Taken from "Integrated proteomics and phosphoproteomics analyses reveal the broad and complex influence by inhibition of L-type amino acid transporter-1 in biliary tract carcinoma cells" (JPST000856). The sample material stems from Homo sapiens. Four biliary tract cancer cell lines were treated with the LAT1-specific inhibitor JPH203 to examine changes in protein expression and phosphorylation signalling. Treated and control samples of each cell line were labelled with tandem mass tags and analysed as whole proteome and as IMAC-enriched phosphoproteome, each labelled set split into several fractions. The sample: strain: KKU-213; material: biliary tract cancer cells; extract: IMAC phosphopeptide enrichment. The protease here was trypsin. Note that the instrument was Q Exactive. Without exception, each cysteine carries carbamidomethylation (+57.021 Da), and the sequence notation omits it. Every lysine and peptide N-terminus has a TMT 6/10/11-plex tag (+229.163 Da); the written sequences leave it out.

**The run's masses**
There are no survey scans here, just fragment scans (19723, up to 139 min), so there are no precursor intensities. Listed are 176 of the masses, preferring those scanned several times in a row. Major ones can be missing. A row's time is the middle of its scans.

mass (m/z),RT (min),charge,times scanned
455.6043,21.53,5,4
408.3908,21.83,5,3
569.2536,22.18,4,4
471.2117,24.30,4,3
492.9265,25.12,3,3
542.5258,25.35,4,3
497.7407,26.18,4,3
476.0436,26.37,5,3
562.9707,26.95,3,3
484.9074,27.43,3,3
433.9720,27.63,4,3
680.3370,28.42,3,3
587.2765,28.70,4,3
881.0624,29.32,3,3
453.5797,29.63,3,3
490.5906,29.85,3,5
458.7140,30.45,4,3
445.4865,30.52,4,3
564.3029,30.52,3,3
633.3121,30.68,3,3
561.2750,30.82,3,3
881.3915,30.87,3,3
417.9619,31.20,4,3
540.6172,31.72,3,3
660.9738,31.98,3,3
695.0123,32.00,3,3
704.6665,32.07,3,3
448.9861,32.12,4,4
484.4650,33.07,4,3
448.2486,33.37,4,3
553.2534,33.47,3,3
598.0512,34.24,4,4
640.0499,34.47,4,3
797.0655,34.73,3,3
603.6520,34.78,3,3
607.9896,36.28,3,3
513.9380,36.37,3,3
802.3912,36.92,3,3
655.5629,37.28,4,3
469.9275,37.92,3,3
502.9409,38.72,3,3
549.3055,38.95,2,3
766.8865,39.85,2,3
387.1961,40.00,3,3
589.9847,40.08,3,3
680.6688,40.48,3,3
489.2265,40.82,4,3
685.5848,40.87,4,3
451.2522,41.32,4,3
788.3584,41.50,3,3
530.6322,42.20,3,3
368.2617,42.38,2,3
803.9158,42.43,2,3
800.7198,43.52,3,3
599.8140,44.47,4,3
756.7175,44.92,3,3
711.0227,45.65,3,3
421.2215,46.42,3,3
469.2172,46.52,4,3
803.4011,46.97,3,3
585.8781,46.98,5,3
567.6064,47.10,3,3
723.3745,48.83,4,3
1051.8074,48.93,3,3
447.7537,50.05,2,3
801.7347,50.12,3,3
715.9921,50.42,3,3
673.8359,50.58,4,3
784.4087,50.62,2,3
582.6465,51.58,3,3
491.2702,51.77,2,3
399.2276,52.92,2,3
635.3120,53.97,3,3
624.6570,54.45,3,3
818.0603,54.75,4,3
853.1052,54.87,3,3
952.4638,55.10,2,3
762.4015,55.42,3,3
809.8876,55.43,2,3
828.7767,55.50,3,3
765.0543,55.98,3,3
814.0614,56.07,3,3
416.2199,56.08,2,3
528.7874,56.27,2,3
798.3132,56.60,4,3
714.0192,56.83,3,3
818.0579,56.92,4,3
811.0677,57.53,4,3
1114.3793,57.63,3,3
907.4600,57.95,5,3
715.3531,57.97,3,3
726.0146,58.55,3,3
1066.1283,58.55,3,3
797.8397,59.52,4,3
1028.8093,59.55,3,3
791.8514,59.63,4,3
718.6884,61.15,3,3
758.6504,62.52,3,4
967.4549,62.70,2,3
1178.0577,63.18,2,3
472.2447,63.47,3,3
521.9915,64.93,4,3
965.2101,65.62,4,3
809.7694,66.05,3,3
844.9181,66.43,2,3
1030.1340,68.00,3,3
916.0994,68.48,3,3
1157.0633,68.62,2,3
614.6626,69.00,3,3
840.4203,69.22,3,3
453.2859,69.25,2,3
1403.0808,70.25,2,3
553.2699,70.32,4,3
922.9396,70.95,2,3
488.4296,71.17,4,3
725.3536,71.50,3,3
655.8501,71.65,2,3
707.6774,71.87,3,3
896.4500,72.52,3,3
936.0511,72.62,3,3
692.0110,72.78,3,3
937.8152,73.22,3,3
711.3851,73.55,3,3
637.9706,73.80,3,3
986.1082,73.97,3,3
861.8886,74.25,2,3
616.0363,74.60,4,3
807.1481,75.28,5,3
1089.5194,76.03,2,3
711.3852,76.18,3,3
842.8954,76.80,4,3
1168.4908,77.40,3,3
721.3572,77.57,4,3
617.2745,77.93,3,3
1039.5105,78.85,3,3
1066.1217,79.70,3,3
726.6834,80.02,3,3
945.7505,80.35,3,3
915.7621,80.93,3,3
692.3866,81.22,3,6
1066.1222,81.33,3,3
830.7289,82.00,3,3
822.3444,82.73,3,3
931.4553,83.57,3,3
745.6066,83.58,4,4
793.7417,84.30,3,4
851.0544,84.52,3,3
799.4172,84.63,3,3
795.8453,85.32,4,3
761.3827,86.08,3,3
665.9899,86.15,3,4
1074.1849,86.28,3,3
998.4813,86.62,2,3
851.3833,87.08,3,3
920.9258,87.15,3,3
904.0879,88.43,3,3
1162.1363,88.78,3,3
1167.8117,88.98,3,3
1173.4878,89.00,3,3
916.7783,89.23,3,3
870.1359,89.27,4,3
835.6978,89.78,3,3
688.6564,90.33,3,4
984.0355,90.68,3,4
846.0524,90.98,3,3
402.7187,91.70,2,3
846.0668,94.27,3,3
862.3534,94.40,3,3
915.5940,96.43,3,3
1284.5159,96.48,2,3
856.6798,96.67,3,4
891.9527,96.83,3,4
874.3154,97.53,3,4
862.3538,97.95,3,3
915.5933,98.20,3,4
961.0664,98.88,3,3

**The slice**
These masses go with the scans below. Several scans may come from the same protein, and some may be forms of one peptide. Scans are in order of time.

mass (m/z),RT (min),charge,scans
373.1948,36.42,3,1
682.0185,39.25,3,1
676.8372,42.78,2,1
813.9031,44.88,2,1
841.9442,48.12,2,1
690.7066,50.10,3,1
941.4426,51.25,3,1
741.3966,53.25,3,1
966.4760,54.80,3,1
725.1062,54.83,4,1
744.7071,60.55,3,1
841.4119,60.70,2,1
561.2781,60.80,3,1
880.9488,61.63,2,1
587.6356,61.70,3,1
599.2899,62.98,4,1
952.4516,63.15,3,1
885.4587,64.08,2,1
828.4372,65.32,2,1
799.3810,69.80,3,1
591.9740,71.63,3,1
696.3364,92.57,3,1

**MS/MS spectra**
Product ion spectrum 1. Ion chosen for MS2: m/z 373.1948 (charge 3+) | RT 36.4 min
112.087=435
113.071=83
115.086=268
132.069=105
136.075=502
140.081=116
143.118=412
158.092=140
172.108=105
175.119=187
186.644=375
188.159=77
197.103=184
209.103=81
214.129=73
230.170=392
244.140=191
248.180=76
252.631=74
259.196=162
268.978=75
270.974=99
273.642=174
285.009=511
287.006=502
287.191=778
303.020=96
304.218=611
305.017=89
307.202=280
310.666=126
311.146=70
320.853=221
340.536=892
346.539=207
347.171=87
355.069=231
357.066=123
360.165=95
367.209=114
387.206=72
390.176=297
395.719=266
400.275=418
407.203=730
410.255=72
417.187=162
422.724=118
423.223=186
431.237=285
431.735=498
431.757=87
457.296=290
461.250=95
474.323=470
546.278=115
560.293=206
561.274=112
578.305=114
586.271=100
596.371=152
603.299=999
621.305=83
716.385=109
Suggested sequence: GIGRYS[+79.9663]R
Confidence: good
Protein: Large ribosomal subunit protein eL6 (RPL6, Q02878)
Assignments: {"imm R-NH3": 112.087, "imm Y": 136.075, "y1-NH3": 158.092, "y1": 175.119, "tag ion": 230.170, "y2-H3PO4": 244.140, "a1": 259.196, "b1": 287.191, "b4++": 307.202, "y5-H3PO4++": 310.666, "prec-H3PO4+++": 340.536, "y6-H3PO4++": 367.209, "b2": 400.275, "y3-H3PO4": 407.203, "b3": 457.296, "b4-NH3": 596.371}

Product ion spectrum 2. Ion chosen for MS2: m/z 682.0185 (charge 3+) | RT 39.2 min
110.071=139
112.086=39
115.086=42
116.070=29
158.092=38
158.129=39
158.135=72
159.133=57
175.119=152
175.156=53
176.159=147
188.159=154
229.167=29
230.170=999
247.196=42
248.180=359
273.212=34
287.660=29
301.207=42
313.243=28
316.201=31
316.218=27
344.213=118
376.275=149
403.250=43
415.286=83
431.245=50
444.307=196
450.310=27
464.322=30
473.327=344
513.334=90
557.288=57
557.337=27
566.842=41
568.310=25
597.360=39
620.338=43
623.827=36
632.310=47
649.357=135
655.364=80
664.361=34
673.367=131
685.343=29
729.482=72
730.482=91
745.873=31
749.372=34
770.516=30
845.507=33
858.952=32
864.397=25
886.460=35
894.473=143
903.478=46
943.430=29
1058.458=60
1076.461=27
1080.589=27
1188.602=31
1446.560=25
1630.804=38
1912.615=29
Suggested sequence: NSGS[+79.9663]QEEDGKPK picked at isotope +1
Confidence: good
Protein: Zinc finger CCCH domain-containing protein 8 (ZC3H8, Q8N5P1)
Assignments: {"tag ion": 230.170, "a1": 316.218, "b1": 344.213, "y1": 376.275, "a2": 403.250, "b2": 431.245, "y4++": 444.307, "y2": 473.327, "b4-H3PO4": 557.288, "y6-H2O++": 557.337, "b5-H3PO4": 685.343, "b7-H3PO4": 943.430, "b8-H3PO4": 1058.458}

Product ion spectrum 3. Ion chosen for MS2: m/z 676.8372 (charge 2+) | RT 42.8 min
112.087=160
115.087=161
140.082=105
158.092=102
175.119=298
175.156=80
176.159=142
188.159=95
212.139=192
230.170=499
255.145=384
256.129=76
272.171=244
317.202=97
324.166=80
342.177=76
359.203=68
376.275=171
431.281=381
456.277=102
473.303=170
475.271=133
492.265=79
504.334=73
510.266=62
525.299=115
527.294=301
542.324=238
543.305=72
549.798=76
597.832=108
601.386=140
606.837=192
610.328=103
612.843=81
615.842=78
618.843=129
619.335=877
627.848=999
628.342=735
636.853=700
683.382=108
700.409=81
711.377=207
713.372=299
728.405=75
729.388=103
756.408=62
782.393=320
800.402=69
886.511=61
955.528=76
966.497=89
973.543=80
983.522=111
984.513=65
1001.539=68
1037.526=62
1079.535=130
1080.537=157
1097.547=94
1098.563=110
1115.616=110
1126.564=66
Suggested sequence: SRS[+79.9663]WPASPR
Confidence: firm
Protein: Prostate tumor-overexpressed gene 1 protein (PTOV1, Q86YD1)
Assignments: {"imm R-NH3": 112.087, "y1-NH3": 158.092, "y1": 175.119, "tag ion": 230.170, "y2-NH3": 255.145, "internal PAS": 256.129, "y2": 272.171, "b1": 317.202, "y3-NH3": 342.177, "y3": 359.203, "b2-NH3": 456.277, "b2": 473.303, "b7-H3PO4++": 492.265, "y5-NH3": 510.266, "y5": 527.294, "b3-H3PO4": 542.324, "prec-H3PO4++": 627.848, "y6": 713.372, "b4-H3PO4": 728.405, "y7-H3PO4": 782.393, "b7-H3PO4": 983.522}

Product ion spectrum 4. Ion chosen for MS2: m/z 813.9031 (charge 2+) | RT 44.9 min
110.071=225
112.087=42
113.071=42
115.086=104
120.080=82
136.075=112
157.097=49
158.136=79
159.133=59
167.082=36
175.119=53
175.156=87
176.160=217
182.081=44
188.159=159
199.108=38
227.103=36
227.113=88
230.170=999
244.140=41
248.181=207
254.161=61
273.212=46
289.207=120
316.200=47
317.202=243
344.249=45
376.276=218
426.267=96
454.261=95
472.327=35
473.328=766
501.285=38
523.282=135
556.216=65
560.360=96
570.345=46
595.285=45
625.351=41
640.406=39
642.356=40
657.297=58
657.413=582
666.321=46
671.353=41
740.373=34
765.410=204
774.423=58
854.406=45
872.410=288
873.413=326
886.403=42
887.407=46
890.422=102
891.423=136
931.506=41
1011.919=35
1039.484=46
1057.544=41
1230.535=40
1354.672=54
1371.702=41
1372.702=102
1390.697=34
Suggested sequence: SHS[+79.9663]FSDPSPK
Confidence: fair
Also possible: SHSFS[+79.9663]DPSPK (speculative)
The fragments leave the site open.
Protein: Isoform 3 of Mitogen-activated protein kinase kinase kinase kinase 4 (MAP4K4, O95819-3) (or a close relative)
Assignments, taking the likeliest candidate: {"imm H": 110.071, "imm F": 120.080, "tag ion": 230.170, "a1": 289.207, "b1": 317.202, "y1": 376.276, "a2": 426.267, "b2": 454.261, "y2": 473.328, "b3-H3PO4": 523.282, "y3": 560.360, "y4": 657.413, "b6-H3PO4": 872.410}

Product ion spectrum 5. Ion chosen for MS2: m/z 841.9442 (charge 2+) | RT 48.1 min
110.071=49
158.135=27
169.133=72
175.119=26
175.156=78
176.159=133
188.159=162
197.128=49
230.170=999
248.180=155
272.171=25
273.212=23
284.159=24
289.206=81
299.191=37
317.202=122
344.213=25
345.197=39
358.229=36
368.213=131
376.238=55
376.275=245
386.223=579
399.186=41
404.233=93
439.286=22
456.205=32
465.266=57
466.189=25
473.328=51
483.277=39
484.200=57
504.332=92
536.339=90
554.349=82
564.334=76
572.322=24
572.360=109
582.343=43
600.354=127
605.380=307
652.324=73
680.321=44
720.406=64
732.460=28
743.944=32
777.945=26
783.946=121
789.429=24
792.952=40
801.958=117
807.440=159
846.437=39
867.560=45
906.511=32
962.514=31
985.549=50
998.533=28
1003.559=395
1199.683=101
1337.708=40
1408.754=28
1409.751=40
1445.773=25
Suggested sequence: SS[+79.9663]PVPVSDTQK
Confidence: firm
Protein: Nucleolar protein 8 (NOL8, Q76FK4)
Assignments: {"internal PV-CO": 169.133, "internal PV": 197.128, "tag ion": 230.170, "internal PVS": 284.159, "a1": 289.206, "b1": 317.202, "y1": 376.275, "b2-H3PO4": 386.223, "internal PVSD": 399.186, "a2": 456.205, "b2-H2O": 466.189, "b3-H3PO4": 483.277, "b2": 484.200, "y2": 504.332, "b4-H3PO4": 582.343, "y3": 605.380, "a4": 652.324, "b4": 680.321, "y4": 720.406, "y5-H2O": 789.429, "prec-H3PO4++": 792.952, "y5": 807.440, "y6": 906.511, "y7-H2O": 985.549, "y7": 1003.559, "y9": 1199.683}

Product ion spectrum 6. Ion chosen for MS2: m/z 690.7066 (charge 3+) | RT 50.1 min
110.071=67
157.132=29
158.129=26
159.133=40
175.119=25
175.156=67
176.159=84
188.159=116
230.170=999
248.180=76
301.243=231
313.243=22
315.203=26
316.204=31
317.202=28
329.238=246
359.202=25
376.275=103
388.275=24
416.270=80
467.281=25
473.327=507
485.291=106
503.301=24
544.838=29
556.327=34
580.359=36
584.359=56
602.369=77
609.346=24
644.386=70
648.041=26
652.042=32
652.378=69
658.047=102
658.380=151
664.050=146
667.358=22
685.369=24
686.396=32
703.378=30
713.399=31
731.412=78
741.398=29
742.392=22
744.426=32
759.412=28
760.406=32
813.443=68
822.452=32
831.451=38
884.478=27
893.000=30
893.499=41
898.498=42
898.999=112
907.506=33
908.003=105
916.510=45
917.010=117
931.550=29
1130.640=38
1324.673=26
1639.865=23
Suggested sequence: VSS[+79.9663]AEGAAKEEPK
Confidence: firm
Protein: Non-histone chromosomal protein HMG-14 (HMGN1, P05114)
Assignments: {"tag ion": 230.170, "a1": 301.243, "b1": 329.238, "y1": 376.275, "a2": 388.275, "b2": 416.270, "y2": 473.327, "b3-H3PO4": 485.291, "y5++": 544.838, "b4-H3PO4": 556.327, "y6++": 580.359, "y3-H2O": 584.359, "y3": 602.369, "y8++": 644.386, "prec-H3PO4+++": 658.047, "prec-H3PO4+++ 13C": 658.380, "b5-H3PO4": 685.369, "y4-H2O": 713.399, "y4": 731.412, "b6-H3PO4": 742.392, "y10++": 744.426, "y12-H3PO4++": 822.452}

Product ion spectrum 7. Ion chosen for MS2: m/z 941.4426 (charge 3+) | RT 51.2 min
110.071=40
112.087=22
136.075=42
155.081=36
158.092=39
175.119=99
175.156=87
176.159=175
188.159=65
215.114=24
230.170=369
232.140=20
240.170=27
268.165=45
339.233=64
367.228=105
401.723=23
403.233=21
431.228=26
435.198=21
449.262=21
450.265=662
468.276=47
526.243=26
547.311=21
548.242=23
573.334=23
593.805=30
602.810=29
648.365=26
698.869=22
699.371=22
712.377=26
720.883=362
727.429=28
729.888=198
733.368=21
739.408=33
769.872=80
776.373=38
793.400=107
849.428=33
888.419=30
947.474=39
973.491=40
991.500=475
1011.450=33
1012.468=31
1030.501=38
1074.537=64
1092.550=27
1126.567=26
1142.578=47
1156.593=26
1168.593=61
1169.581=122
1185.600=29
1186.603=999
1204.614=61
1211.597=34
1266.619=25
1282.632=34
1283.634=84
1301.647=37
Suggested sequence: no peptide assigned

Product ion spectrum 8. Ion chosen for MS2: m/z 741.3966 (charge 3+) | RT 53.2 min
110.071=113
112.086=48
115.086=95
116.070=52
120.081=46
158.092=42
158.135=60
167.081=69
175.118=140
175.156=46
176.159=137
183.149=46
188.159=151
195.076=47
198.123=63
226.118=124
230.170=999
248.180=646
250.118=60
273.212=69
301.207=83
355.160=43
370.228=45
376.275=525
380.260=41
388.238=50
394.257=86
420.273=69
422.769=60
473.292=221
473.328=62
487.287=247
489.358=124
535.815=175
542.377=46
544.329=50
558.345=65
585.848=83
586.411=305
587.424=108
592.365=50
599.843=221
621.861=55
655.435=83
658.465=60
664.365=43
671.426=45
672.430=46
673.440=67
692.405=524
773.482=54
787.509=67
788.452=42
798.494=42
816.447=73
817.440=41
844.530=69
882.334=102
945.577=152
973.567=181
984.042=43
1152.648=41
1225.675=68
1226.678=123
Suggested sequence: KQEELM[+15.9949]QQY[+79.9663]LK picked at isotope +1
Confidence: tentative
Also possible: KQEELM[+15.9949]Q[+0.9840]QY[+79.9663]LK (speculative); KQEELM[+15.9949]QQ[+0.9840]Y[+79.9663]LK (speculative)
Deamidation and a 13C precursor both add about 1 Da.
Protein: Corepressor interacting with RBPJ 1 (CIR1, Q86X95)
Assignments, taking the likeliest candidate: {"tag ion": 230.170, "y1": 376.275, "b3++": 422.769, "b4++": 487.287, "y2": 489.358, "b1": 587.424, "b3": 844.530, "a4": 945.577, "b4": 973.567}

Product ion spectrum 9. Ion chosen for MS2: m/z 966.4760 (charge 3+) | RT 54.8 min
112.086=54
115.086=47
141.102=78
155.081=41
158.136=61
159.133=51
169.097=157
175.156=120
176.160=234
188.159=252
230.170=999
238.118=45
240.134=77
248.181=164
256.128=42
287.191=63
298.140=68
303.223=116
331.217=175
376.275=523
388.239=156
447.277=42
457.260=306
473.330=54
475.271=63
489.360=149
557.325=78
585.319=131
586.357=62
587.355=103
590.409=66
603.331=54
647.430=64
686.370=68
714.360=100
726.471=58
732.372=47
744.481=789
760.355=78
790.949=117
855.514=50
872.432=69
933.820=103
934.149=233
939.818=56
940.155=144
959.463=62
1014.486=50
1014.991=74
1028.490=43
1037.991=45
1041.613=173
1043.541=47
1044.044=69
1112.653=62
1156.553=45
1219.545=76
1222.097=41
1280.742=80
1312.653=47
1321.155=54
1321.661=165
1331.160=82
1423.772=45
Suggested sequence: TGSQEGT[+79.9663]SMEGSRPAAPAEPGTLK
Confidence: fair
Also possible: TGSQEGTS[+79.9663]MEGSRPAAPAEPGTLK (speculative)
The fragments leave the site open.
Protein: Protein HID1 (HID1, Q8IV36)
Assignments, taking the likeliest candidate: {"imm R-NH3": 112.086, "internal PA-CO": 141.102, "internal PG": 155.081, "internal PA": 169.097, "tag ion": 230.170, "internal PGT-H2O": 238.118, "internal PAA": 240.134, "internal PGT": 256.128, "y3-NH3++": 287.191, "internal PAE": 298.140, "a1": 303.223, "b1": 331.217, "y1": 376.275, "b2": 388.239, "a3": 447.277, "b3-H2O": 457.260, "b3": 475.271, "y2": 489.360, "b4-H2O": 585.319, "y3": 590.409, "b4": 603.331, "y4": 647.430, "b5-H2O": 714.360, "y5-H2O": 726.471, "b5": 732.372, "y5": 744.481, "b13-H3PO4++": 760.355, "y14++": 790.949, "y6-H2O": 855.514, "b7-H3PO4": 872.432, "prec-H3PO4+++": 933.820, "prec-H3PO4+++ 13C": 934.149, "b8-H3PO4": 959.463, "b19-H3PO4++": 1028.490, "y8": 1041.613, "y9": 1112.653, "b10-H3PO4": 1219.545, "y11": 1280.742}

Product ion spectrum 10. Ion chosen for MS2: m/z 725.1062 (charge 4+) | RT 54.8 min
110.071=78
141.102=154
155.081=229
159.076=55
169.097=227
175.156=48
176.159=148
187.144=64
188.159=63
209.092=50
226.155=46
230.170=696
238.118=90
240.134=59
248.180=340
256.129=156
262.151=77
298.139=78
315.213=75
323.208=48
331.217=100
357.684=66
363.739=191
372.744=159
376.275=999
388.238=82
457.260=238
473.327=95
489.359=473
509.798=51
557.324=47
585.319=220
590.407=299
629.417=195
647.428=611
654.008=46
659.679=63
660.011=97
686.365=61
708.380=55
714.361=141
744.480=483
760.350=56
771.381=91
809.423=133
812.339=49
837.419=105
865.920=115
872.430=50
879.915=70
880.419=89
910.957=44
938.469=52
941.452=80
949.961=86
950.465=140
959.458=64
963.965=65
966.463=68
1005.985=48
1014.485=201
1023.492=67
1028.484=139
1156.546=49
Suggested sequence: TGS[+79.9663]QEGTSMEGSRPAAPAEPGTLK
Confidence: firm
Protein: Protein HID1 (HID1, Q8IV36)
Assignments: {"internal PA-CO": 141.102, "internal PG": 155.081, "internal GT": 159.076, "internal PA": 169.097, "tag ion": 230.170, "internal PGT-H2O": 238.118, "internal PAA": 240.134, "internal PGT": 256.129, "internal PAE": 298.139, "y4-H2O++": 315.213, "b1": 331.217, "y5-H2O++": 363.739, "y5++": 372.744, "y1": 376.275, "b2": 388.238, "b3-H3PO4": 457.260, "y2": 489.359, "b4-H3PO4": 585.319, "y3": 590.407, "y4-H2O": 629.417, "y4": 647.428, "b5-H3PO4": 714.361, "y5": 744.480, "b13-H3PO4++": 760.350, "b6-H3PO4": 771.381, "b5": 812.339, "b7-H3PO4": 872.430, "b16-H3PO4++": 879.915, "b16-H3PO4++ 13C": 880.419, "b8-H3PO4": 959.458, "b18-H3PO4++": 963.965, "b19-H3PO4++": 1028.484}

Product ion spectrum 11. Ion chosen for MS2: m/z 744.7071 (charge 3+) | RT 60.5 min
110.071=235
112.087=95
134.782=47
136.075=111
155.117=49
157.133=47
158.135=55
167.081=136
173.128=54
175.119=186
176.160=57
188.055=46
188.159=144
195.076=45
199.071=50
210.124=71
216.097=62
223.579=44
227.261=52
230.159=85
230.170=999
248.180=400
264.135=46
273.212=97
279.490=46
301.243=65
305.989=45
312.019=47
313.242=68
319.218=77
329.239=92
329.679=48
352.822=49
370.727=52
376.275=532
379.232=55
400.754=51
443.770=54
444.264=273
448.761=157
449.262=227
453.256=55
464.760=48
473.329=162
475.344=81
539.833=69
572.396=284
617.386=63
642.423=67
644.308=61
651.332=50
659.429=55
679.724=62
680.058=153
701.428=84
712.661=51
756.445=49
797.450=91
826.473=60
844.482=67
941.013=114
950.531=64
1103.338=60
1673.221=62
Suggested sequence: VDVGRAS[+79.9663]PLS[+79.9663]SDSPVK
Confidence: tentative
Also possible: VDVGRAS[+79.9663]PLSS[+79.9663]DSPVK (tentative)
The fragments leave the site open.
Protein: C2 domain-containing protein 2 (C2CD2, Q9Y426)
Assignments, taking the likeliest candidate: {"imm R-NH3": 112.087, "tag ion": 230.170, "a1": 301.243, "b1": 329.239, "y1": 376.275, "b2": 444.264, "b7-H3PO4++": 448.761, "y2": 475.344, "y3": 572.396, "y4": 659.429}

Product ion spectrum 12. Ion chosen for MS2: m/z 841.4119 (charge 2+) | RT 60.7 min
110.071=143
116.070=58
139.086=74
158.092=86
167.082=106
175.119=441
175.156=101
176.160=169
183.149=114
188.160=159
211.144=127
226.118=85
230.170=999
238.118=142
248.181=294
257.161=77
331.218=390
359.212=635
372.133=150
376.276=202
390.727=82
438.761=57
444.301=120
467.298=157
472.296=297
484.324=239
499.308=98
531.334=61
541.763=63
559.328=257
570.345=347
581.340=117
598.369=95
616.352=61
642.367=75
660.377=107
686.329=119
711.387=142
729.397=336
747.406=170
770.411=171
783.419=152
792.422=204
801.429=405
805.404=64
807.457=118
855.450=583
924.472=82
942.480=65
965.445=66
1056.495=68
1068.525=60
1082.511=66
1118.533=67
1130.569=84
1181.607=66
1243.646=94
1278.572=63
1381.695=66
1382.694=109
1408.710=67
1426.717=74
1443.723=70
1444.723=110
Suggested sequence: ELSTS[+79.9663]PCNPIVR
Confidence: good
Protein: Zinc finger protein 106 (ZNF106, Q9H2Y7)
Assignments: {"y1-NH3": 158.092, "y1": 175.119, "internal PI-CO": 183.149, "internal PI": 211.144, "tag ion": 230.170, "y2-NH3": 257.161, "a1": 331.218, "b1": 359.212, "internal PCN": 372.133, "a2": 444.301, "y4-NH3": 467.298, "b2": 472.296, "y4": 484.324, "a3": 531.334, "b3": 559.328, "y5-NH3": 581.340, "y5": 598.369, "b4-H2O": 642.367, "b4": 660.377, "b5-H3PO4": 729.397, "prec-H3PO4++": 792.422, "y7": 855.450, "y8-H3PO4": 924.472}

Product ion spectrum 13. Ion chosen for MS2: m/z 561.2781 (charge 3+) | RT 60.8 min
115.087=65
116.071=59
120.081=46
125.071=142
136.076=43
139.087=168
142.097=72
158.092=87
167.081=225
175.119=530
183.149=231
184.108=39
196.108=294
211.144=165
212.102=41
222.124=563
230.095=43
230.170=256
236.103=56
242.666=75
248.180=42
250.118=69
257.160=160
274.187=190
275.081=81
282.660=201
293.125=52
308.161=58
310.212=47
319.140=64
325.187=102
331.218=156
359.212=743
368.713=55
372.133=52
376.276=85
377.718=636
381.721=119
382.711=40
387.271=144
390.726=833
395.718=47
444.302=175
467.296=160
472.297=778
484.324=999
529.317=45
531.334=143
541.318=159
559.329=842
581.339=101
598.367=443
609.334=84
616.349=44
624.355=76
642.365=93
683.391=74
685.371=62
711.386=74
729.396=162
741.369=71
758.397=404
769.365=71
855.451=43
The same neutral mass as scan 12, at another charge and at about the same time. Shared peaks include that scan's b1, b2, b3, y1, y4, y5 and y7.
Suggested sequence: ELSTS[+79.9663]PCNPIVR
Confidence: good
Also possible: ELST[+79.9663]SPCNPIVR (speculative)
The fragments leave the site open.
Protein: Zinc finger protein 106 (ZNF106, Q9H2Y7)
Assignments, taking the likeliest candidate: {"y1-NH3": 158.092, "y1": 175.119, "internal PI-CO": 183.149, "internal NP-CO": 184.108, "internal PI": 211.144, "internal NP": 212.102, "tag ion": 230.170, "y4++": 242.666, "y2-NH3": 257.160, "y2": 274.187, "internal CN": 275.081, "internal PIV": 310.212, "internal NPI": 325.187, "a1": 331.218, "b1": 359.212, "internal PCN": 372.133, "y3": 387.271, "a2": 444.302, "y4-NH3": 467.296, "b2": 472.297, "y4": 484.324, "a3": 531.334, "b3-H2O": 541.318, "b3": 559.329, "y5-NH3": 581.339, "y5": 598.367, "b4-H2O": 642.365, "b5-H3PO4": 729.396, "y6-NH3": 741.369, "y6": 758.397, "y7": 855.451}

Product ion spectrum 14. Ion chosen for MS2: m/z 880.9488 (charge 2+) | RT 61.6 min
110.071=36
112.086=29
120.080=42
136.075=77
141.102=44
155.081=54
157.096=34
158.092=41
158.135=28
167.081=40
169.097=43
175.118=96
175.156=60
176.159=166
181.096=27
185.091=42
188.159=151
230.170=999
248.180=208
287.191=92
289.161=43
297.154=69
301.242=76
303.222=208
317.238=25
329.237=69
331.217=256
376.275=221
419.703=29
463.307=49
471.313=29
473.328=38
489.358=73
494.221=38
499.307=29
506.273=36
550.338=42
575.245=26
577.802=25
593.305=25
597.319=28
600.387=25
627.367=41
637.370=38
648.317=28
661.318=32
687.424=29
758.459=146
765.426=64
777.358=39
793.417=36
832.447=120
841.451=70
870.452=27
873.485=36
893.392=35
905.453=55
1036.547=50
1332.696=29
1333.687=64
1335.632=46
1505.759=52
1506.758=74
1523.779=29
Suggested sequence: TPAQYDAS[+79.9663]ELK
Confidence: firm
Protein: Annexin A2 (ANXA2, P07355) (or a close relative)
Assignments: {"imm Y": 136.075, "tag ion": 230.170, "internal PAQ": 297.154, "a1": 303.222, "b1": 331.217, "y1": 376.275, "a3": 471.313, "y2": 489.358, "b3": 499.307, "internal PAQYD": 575.245, "y3-H2O": 600.387, "b4": 627.367, "y4-H3PO4": 687.424, "y5-H3PO4": 758.459, "y6-H3PO4": 873.485, "b6": 905.453, "y7-H3PO4": 1036.547, "y10-H3PO4": 1332.696}

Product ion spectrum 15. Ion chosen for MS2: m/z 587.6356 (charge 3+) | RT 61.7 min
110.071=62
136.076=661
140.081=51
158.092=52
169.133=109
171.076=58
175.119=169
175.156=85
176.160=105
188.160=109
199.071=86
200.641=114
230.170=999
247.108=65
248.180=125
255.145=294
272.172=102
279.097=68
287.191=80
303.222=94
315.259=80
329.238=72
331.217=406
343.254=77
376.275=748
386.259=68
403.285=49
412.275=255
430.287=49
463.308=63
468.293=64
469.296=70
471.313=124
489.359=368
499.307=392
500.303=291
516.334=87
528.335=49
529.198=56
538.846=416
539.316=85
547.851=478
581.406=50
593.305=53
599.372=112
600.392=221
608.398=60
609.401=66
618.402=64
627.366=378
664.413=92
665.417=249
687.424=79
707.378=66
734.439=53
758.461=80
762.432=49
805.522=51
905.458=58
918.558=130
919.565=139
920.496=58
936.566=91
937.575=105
Same neutral mass as scan 14, at another charge and at about the same time. Recurring here: that scan's b1, b3, b4, b6, y1 and y2.
Suggested sequence: TPAQYDAS[+79.9663]ELK
Confidence: firm
Protein: Annexin A2 (ANXA2, P07355) (or a close relative)
Assignments: {"imm Y": 136.076, "tag ion": 230.170, "a1": 303.222, "b1": 331.217, "y1": 376.275, "a3": 471.313, "y2": 489.359, "b3": 499.307, "a4": 599.372, "y3-H2O": 600.392, "y3": 618.402, "b4": 627.366, "y4-H3PO4": 687.424, "y5-H3PO4": 758.461, "b6": 905.458}

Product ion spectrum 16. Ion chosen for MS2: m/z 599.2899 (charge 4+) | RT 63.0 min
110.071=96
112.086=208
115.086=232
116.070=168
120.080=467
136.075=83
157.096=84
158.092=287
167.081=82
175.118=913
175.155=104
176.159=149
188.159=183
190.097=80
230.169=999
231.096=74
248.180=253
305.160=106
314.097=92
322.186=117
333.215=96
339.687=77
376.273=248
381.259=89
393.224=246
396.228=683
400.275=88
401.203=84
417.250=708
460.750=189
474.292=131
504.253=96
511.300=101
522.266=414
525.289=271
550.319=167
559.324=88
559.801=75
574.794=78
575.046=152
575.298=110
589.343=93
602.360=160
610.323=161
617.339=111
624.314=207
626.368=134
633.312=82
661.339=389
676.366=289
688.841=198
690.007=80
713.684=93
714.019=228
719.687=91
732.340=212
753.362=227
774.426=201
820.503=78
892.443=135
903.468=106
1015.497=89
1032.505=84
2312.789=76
Suggested sequence: MKDTDS[+79.9663]EEEIREAFR
Confidence: fair
Also possible: MKDT[+79.9663]DSEEEIREAFR (speculative)
The fragments leave the site open.
Protein: Calmodulin-1 (CALM1, P0DP23)
Assignments, taking the likeliest candidate: {"imm R-NH3": 112.086, "imm F": 120.080, "y1-NH3": 158.092, "y1": 175.118, "tag ion": 230.169, "y2-NH3": 305.160, "y2": 322.186, "a1": 333.215, "y5++": 339.687, "y3": 393.224, "y6++": 396.228, "b3++": 417.250, "y7++": 460.750, "y4-H2O": 504.253, "y4": 522.266, "b5++": 525.289, "b6-H3PO4++": 559.801, "prec-H3PO4++++": 574.794, "prec-H3PO4++++ 13C": 575.046, "prec-H3PO4++++ 13C2": 575.298, "b7-H3PO4++": 624.314, "y5-NH3": 661.339, "b8-H3PO4++": 688.841, "y12-H3PO4++": 732.340, "b9-H3PO4++": 753.362, "y6-NH3": 774.426, "y7-NH3": 903.468, "y8-NH3": 1032.505}

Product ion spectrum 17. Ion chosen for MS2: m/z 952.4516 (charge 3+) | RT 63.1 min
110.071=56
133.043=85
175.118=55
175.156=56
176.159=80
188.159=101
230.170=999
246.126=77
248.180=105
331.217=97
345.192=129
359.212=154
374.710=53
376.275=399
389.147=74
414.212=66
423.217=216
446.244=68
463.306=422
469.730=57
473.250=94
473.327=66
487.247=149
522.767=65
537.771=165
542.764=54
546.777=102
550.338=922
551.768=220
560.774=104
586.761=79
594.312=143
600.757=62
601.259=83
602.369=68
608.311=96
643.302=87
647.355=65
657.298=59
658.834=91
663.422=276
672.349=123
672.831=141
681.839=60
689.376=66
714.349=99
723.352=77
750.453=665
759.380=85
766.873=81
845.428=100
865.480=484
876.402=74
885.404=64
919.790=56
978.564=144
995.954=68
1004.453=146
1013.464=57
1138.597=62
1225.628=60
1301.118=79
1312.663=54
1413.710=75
Suggested sequence: ESSRSS[+79.9663]QEIETSSCLDSLSSK
Confidence: good
Also possible: ESSRS[+79.9663]SQEIETSSCLDSLSSK (speculative)
The fragments leave the site open.
Protein: Signal-induced proliferation-associated 1-like protein 1 (SIPA1L1, O43166)
Assignments, taking the likeliest candidate: {"imm C(cam)": 133.043, "tag ion": 230.170, "a1": 331.217, "b4++": 345.192, "b1": 359.212, "y1": 376.275, "internal CLD": 389.147, "b6-H3PO4++": 423.217, "b2": 446.244, "y2": 463.306, "b7-H3PO4++": 487.247, "y3": 550.338, "b8-H3PO4++": 551.768, "b8++": 600.757, "b8++ 13C": 601.259, "b9-H3PO4++": 608.311, "b9++": 657.298, "y4": 663.422, "b4-NH3": 672.349, "b10-H3PO4++": 672.831, "b4": 689.376, "b11-H3PO4++": 723.352, "y5": 750.453, "b5-NH3": 759.380, "b12-H3PO4++": 766.873, "b6-H3PO4": 845.428, "y6": 865.480, "prec-H3PO4+++": 919.790, "y7": 978.564, "b16-H3PO4++": 1004.453, "y8": 1138.597, "y9": 1225.628, "y10": 1312.663, "y11": 1413.710}

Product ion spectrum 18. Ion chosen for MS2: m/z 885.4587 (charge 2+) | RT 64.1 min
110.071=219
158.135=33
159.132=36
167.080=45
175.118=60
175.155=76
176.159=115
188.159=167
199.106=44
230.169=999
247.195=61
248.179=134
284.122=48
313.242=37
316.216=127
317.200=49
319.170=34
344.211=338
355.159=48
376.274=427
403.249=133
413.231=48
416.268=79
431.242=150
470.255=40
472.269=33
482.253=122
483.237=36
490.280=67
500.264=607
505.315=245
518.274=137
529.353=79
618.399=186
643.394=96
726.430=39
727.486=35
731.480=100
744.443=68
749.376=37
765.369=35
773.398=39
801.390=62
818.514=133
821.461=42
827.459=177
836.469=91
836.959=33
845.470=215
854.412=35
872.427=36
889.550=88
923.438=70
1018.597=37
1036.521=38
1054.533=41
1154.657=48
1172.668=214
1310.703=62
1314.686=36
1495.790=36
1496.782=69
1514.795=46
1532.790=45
Suggested sequence: NSS[+79.9663]PGEASLLEK
Confidence: firm
Protein: Nucleolar protein 8 (NOL8, Q76FK4)
Assignments: {"tag ion": 230.169, "internal PGE": 284.122, "a1": 316.216, "b1": 344.211, "internal PGEA": 355.159, "y1": 376.274, "a2": 403.249, "b2-H2O": 413.231, "b2": 431.242, "b3-H3PO4": 500.264, "y2": 505.315, "y3": 618.399, "y4": 731.480, "y5": 818.514, "prec-H3PO4++": 836.469, "b7-H3PO4": 854.412, "y6": 889.550, "y7": 1018.597, "b9-H3PO4": 1054.533, "y9-H2O": 1154.657, "y9": 1172.668}

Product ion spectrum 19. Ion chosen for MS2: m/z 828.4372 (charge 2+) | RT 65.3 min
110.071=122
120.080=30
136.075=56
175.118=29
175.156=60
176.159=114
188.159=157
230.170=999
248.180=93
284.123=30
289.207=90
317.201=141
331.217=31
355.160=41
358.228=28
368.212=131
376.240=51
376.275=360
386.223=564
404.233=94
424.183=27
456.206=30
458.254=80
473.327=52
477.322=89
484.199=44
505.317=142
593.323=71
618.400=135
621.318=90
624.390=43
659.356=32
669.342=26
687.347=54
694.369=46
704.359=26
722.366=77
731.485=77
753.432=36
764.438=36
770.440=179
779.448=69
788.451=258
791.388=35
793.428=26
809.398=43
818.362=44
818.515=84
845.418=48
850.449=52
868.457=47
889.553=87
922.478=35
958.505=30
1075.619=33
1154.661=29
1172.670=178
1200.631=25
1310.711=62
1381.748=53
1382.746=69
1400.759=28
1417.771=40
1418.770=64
Compared with scan 18, the neutral mass is about 114.04 Da lighter. The peaks in common include scan 18's y1, y2, y3, y4, y5, y6 and y9. Moved by the same mass: scan 18's b2 to 317.201 (b1 here).
Suggested sequence: SS[+79.9663]PGEASLLEK
Confidence: firm
Protein: Nucleolar protein 8 (NOL8, Q76FK4)
Assignments: {"tag ion": 230.170, "internal PGE": 284.123, "a1": 289.207, "b1": 317.201, "internal PGEA": 355.160, "y1": 376.275, "b2-H3PO4": 386.223, "a2": 456.206, "b2": 484.199, "y2": 505.317, "y3": 618.400, "b5-H3PO4": 669.342, "y4": 731.485, "prec-H3PO4++": 779.448, "y5": 818.515, "y6": 889.553, "y8": 1075.619, "y9-H2O": 1154.661, "y9": 1172.670}

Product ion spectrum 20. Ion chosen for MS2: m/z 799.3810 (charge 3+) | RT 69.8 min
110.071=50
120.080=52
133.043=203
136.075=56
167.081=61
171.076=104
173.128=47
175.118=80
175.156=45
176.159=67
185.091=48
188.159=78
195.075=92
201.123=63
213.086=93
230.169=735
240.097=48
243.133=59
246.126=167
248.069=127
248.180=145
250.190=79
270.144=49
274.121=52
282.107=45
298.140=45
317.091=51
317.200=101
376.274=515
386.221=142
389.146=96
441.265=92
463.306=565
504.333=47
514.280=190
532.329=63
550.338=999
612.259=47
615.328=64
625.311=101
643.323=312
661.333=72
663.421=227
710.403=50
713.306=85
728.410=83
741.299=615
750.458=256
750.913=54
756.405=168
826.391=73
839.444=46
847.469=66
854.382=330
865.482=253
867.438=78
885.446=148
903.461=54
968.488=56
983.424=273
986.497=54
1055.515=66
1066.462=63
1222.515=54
Compared with scan 17, the neutral mass is about 459.21 Da lighter. The peaks in common include scan 17's y1, y2, y3, y4, y5 and y6.
Suggested sequence: SS[+79.9663]QEIETSSCLDSLSSK
Confidence: firm
Protein: Signal-induced proliferation-associated 1-like protein 1 (SIPA1L1, O43166)
Assignments: {"imm C(cam)": 133.043, "internal SL-CO": 173.128, "internal SL": 201.123, "tag ion": 230.169, "internal EI": 243.133, "internal CL-CO": 246.126, "internal SC": 248.069, "internal CL": 274.121, "b1": 317.200, "y1": 376.274, "b2-H3PO4": 386.221, "internal CLD": 389.146, "y2": 463.306, "b3-H3PO4": 514.280, "y3-H2O": 532.329, "y3": 550.338, "b3": 612.259, "b4-H3PO4": 643.323, "y4": 663.421, "a4": 713.306, "b4": 741.299, "y5": 750.458, "b5-H3PO4": 756.405, "a5": 826.391, "y6-H2O": 847.469, "b5": 854.382, "y6": 865.482, "b6-H3PO4": 885.446, "b6": 983.424, "b7-H3PO4": 986.497, "b7-H2O": 1066.462}

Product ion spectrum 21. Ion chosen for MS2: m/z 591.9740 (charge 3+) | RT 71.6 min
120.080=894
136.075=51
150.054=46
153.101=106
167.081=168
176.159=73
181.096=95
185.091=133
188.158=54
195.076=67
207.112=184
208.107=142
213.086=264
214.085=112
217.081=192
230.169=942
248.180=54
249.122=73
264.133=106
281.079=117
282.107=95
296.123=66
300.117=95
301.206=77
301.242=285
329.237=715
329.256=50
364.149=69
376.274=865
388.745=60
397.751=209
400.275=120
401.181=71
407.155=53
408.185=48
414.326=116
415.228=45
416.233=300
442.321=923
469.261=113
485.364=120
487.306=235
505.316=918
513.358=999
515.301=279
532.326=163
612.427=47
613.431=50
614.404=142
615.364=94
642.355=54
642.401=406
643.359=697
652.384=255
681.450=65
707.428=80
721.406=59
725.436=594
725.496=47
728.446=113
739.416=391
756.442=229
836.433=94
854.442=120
Suggested sequence: VLAET[+79.9663]PDSFEK
Confidence: firm
Protein: Nuclear pore complex protein Nup88 (NUP88, Q99567)
Assignments: {"imm F": 120.080, "internal PD-CO": 185.091, "internal PD": 213.086, "tag ion": 230.169, "internal PDS-H2O": 282.107, "internal PDS": 300.117, "a1": 301.242, "b1": 329.237, "internal SFE": 364.149, "y1": 376.274, "a2": 414.326, "b2": 442.321, "a3": 485.364, "y2-H2O": 487.306, "y2": 505.316, "b3": 513.358, "a4": 614.404, "b4": 642.401, "y3": 652.384, "y4-H2O": 721.406, "b5-H3PO4": 725.436, "y4": 739.416, "y5-H2O": 836.433, "y5": 854.442}

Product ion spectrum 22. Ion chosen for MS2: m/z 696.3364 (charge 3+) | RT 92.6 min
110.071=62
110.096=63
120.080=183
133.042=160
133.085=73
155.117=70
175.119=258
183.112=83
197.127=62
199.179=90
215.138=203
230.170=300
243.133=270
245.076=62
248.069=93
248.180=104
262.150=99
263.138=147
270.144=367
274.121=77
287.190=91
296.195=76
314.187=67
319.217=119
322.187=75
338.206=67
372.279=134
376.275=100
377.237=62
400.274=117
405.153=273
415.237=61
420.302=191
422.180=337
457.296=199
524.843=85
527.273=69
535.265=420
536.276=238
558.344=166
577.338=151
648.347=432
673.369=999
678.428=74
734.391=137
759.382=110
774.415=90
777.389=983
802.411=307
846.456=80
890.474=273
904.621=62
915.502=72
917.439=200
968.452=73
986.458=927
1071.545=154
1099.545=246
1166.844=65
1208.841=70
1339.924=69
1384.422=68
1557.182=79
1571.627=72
Suggested sequence: GLGTDEDS[+79.9663]LIEIICSR
Confidence: firm
Protein: Annexin A2 (ANXA2, P07355) (or a close relative)
Assignments: {"imm C(cam)": 133.042, "y1": 175.119, "internal IE-CO": 215.138, "tag ion": 230.170, "internal IE": 243.133, "internal DE": 245.076, "internal CS": 248.069, "y2": 262.150, "internal IC": 274.121, "b1": 287.190, "a2": 372.279, "b2": 400.274, "y3-NH3": 405.153, "y3": 422.180, "b3": 457.296, "y4": 535.265, "b4": 558.344, "y5": 648.347, "b5": 673.369, "y6-H2O": 759.382, "a6": 774.415, "y6": 777.389, "b6": 802.411, "y7": 890.474, "b7": 917.439, "b8-H3PO4": 986.458, "b9-H3PO4": 1099.545}

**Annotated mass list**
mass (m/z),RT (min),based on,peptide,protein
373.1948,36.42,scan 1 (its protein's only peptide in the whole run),GIGRYS[+79.9663]R,RPL6 (rests on one peptide)
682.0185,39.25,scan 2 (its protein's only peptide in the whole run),NSGS[+79.9663]QEEDGKPK picked at isotope +1,ZC3H8 (rests on one peptide)
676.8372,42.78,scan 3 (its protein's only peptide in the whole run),SRS[+79.9663]WPASPR,PTOV1 (rests on one peptide)
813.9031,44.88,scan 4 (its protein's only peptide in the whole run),SHS[+79.9663]FSDPSPK (site uncertain),MAP4K4 (or a close relative) (rests on one peptide)
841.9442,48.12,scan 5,SS[+79.9663]PVPVSDTQK,NOL8
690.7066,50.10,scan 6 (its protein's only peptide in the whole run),VSS[+79.9663]AEGAAKEEPK,HMGN1 (rests on one peptide)
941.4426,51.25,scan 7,no label,-
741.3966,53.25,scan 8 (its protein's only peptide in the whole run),KQEELM[+15.9949]QQY[+79.9663]LK picked at isotope +1 (uncertain),CIR1 (rests on one peptide)
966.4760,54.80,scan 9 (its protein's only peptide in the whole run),TGSQEGT[+79.9663]SMEGSRPAAPAEPGTLK (site uncertain),HID1 (rests on one peptide)
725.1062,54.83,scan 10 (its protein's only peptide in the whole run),TGS[+79.9663]QEGTSMEGSRPAAPAEPGTLK,HID1 (rests on one peptide)
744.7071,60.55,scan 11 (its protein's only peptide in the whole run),VDVGRAS[+79.9663]PLS[+79.9663]SDSPVK (site uncertain),C2CD2 (rests on one peptide)
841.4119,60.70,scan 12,ELSTS[+79.9663]PCNPIVR,ZNF106
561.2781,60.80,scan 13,ELSTS[+79.9663]PCNPIVR (site uncertain),ZNF106
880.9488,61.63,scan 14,TPAQYDAS[+79.9663]ELK,ANXA2 (or a close relative)
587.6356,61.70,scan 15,TPAQYDAS[+79.9663]ELK,ANXA2 (or a close relative)
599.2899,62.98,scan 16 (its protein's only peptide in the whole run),MKDTDS[+79.9663]EEEIREAFR (site uncertain),CALM1 (rests on one peptide)
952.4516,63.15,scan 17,ESSRSS[+79.9663]QEIETSSCLDSLSSK (site uncertain),SIPA1L1
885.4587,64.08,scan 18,NSS[+79.9663]PGEASLLEK,NOL8
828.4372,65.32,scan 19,SS[+79.9663]PGEASLLEK,NOL8
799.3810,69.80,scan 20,SS[+79.9663]QEIETSSCLDSLSSK,SIPA1L1
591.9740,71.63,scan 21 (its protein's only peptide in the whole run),VLAET[+79.9663]PDSFEK,NUP88 (rests on one peptide)
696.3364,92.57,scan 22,GLGTDEDS[+79.9663]LIEIICSR,ANXA2 (or a close relative)

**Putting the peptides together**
- Scans 5, 18 and 19: 3 peptides of Nucleolar protein 8 (NOL8, Q76FK4). These scans cover residues 267-277 and 1097-1108 of its 1167 residues.
- Scans 14, 15 and 22: 2 peptides of Annexin A2 (ANXA2, P07355). These scans cover residues 105-115 and 120-135 of its 339 residues. Each could also come from a close relative.
- Scans 17 and 20: 2 peptides of Signal-induced proliferation-associated 1-like protein 1 (SIPA1L1, O43166). These scans cover residues 92-112 of its 1804 residues.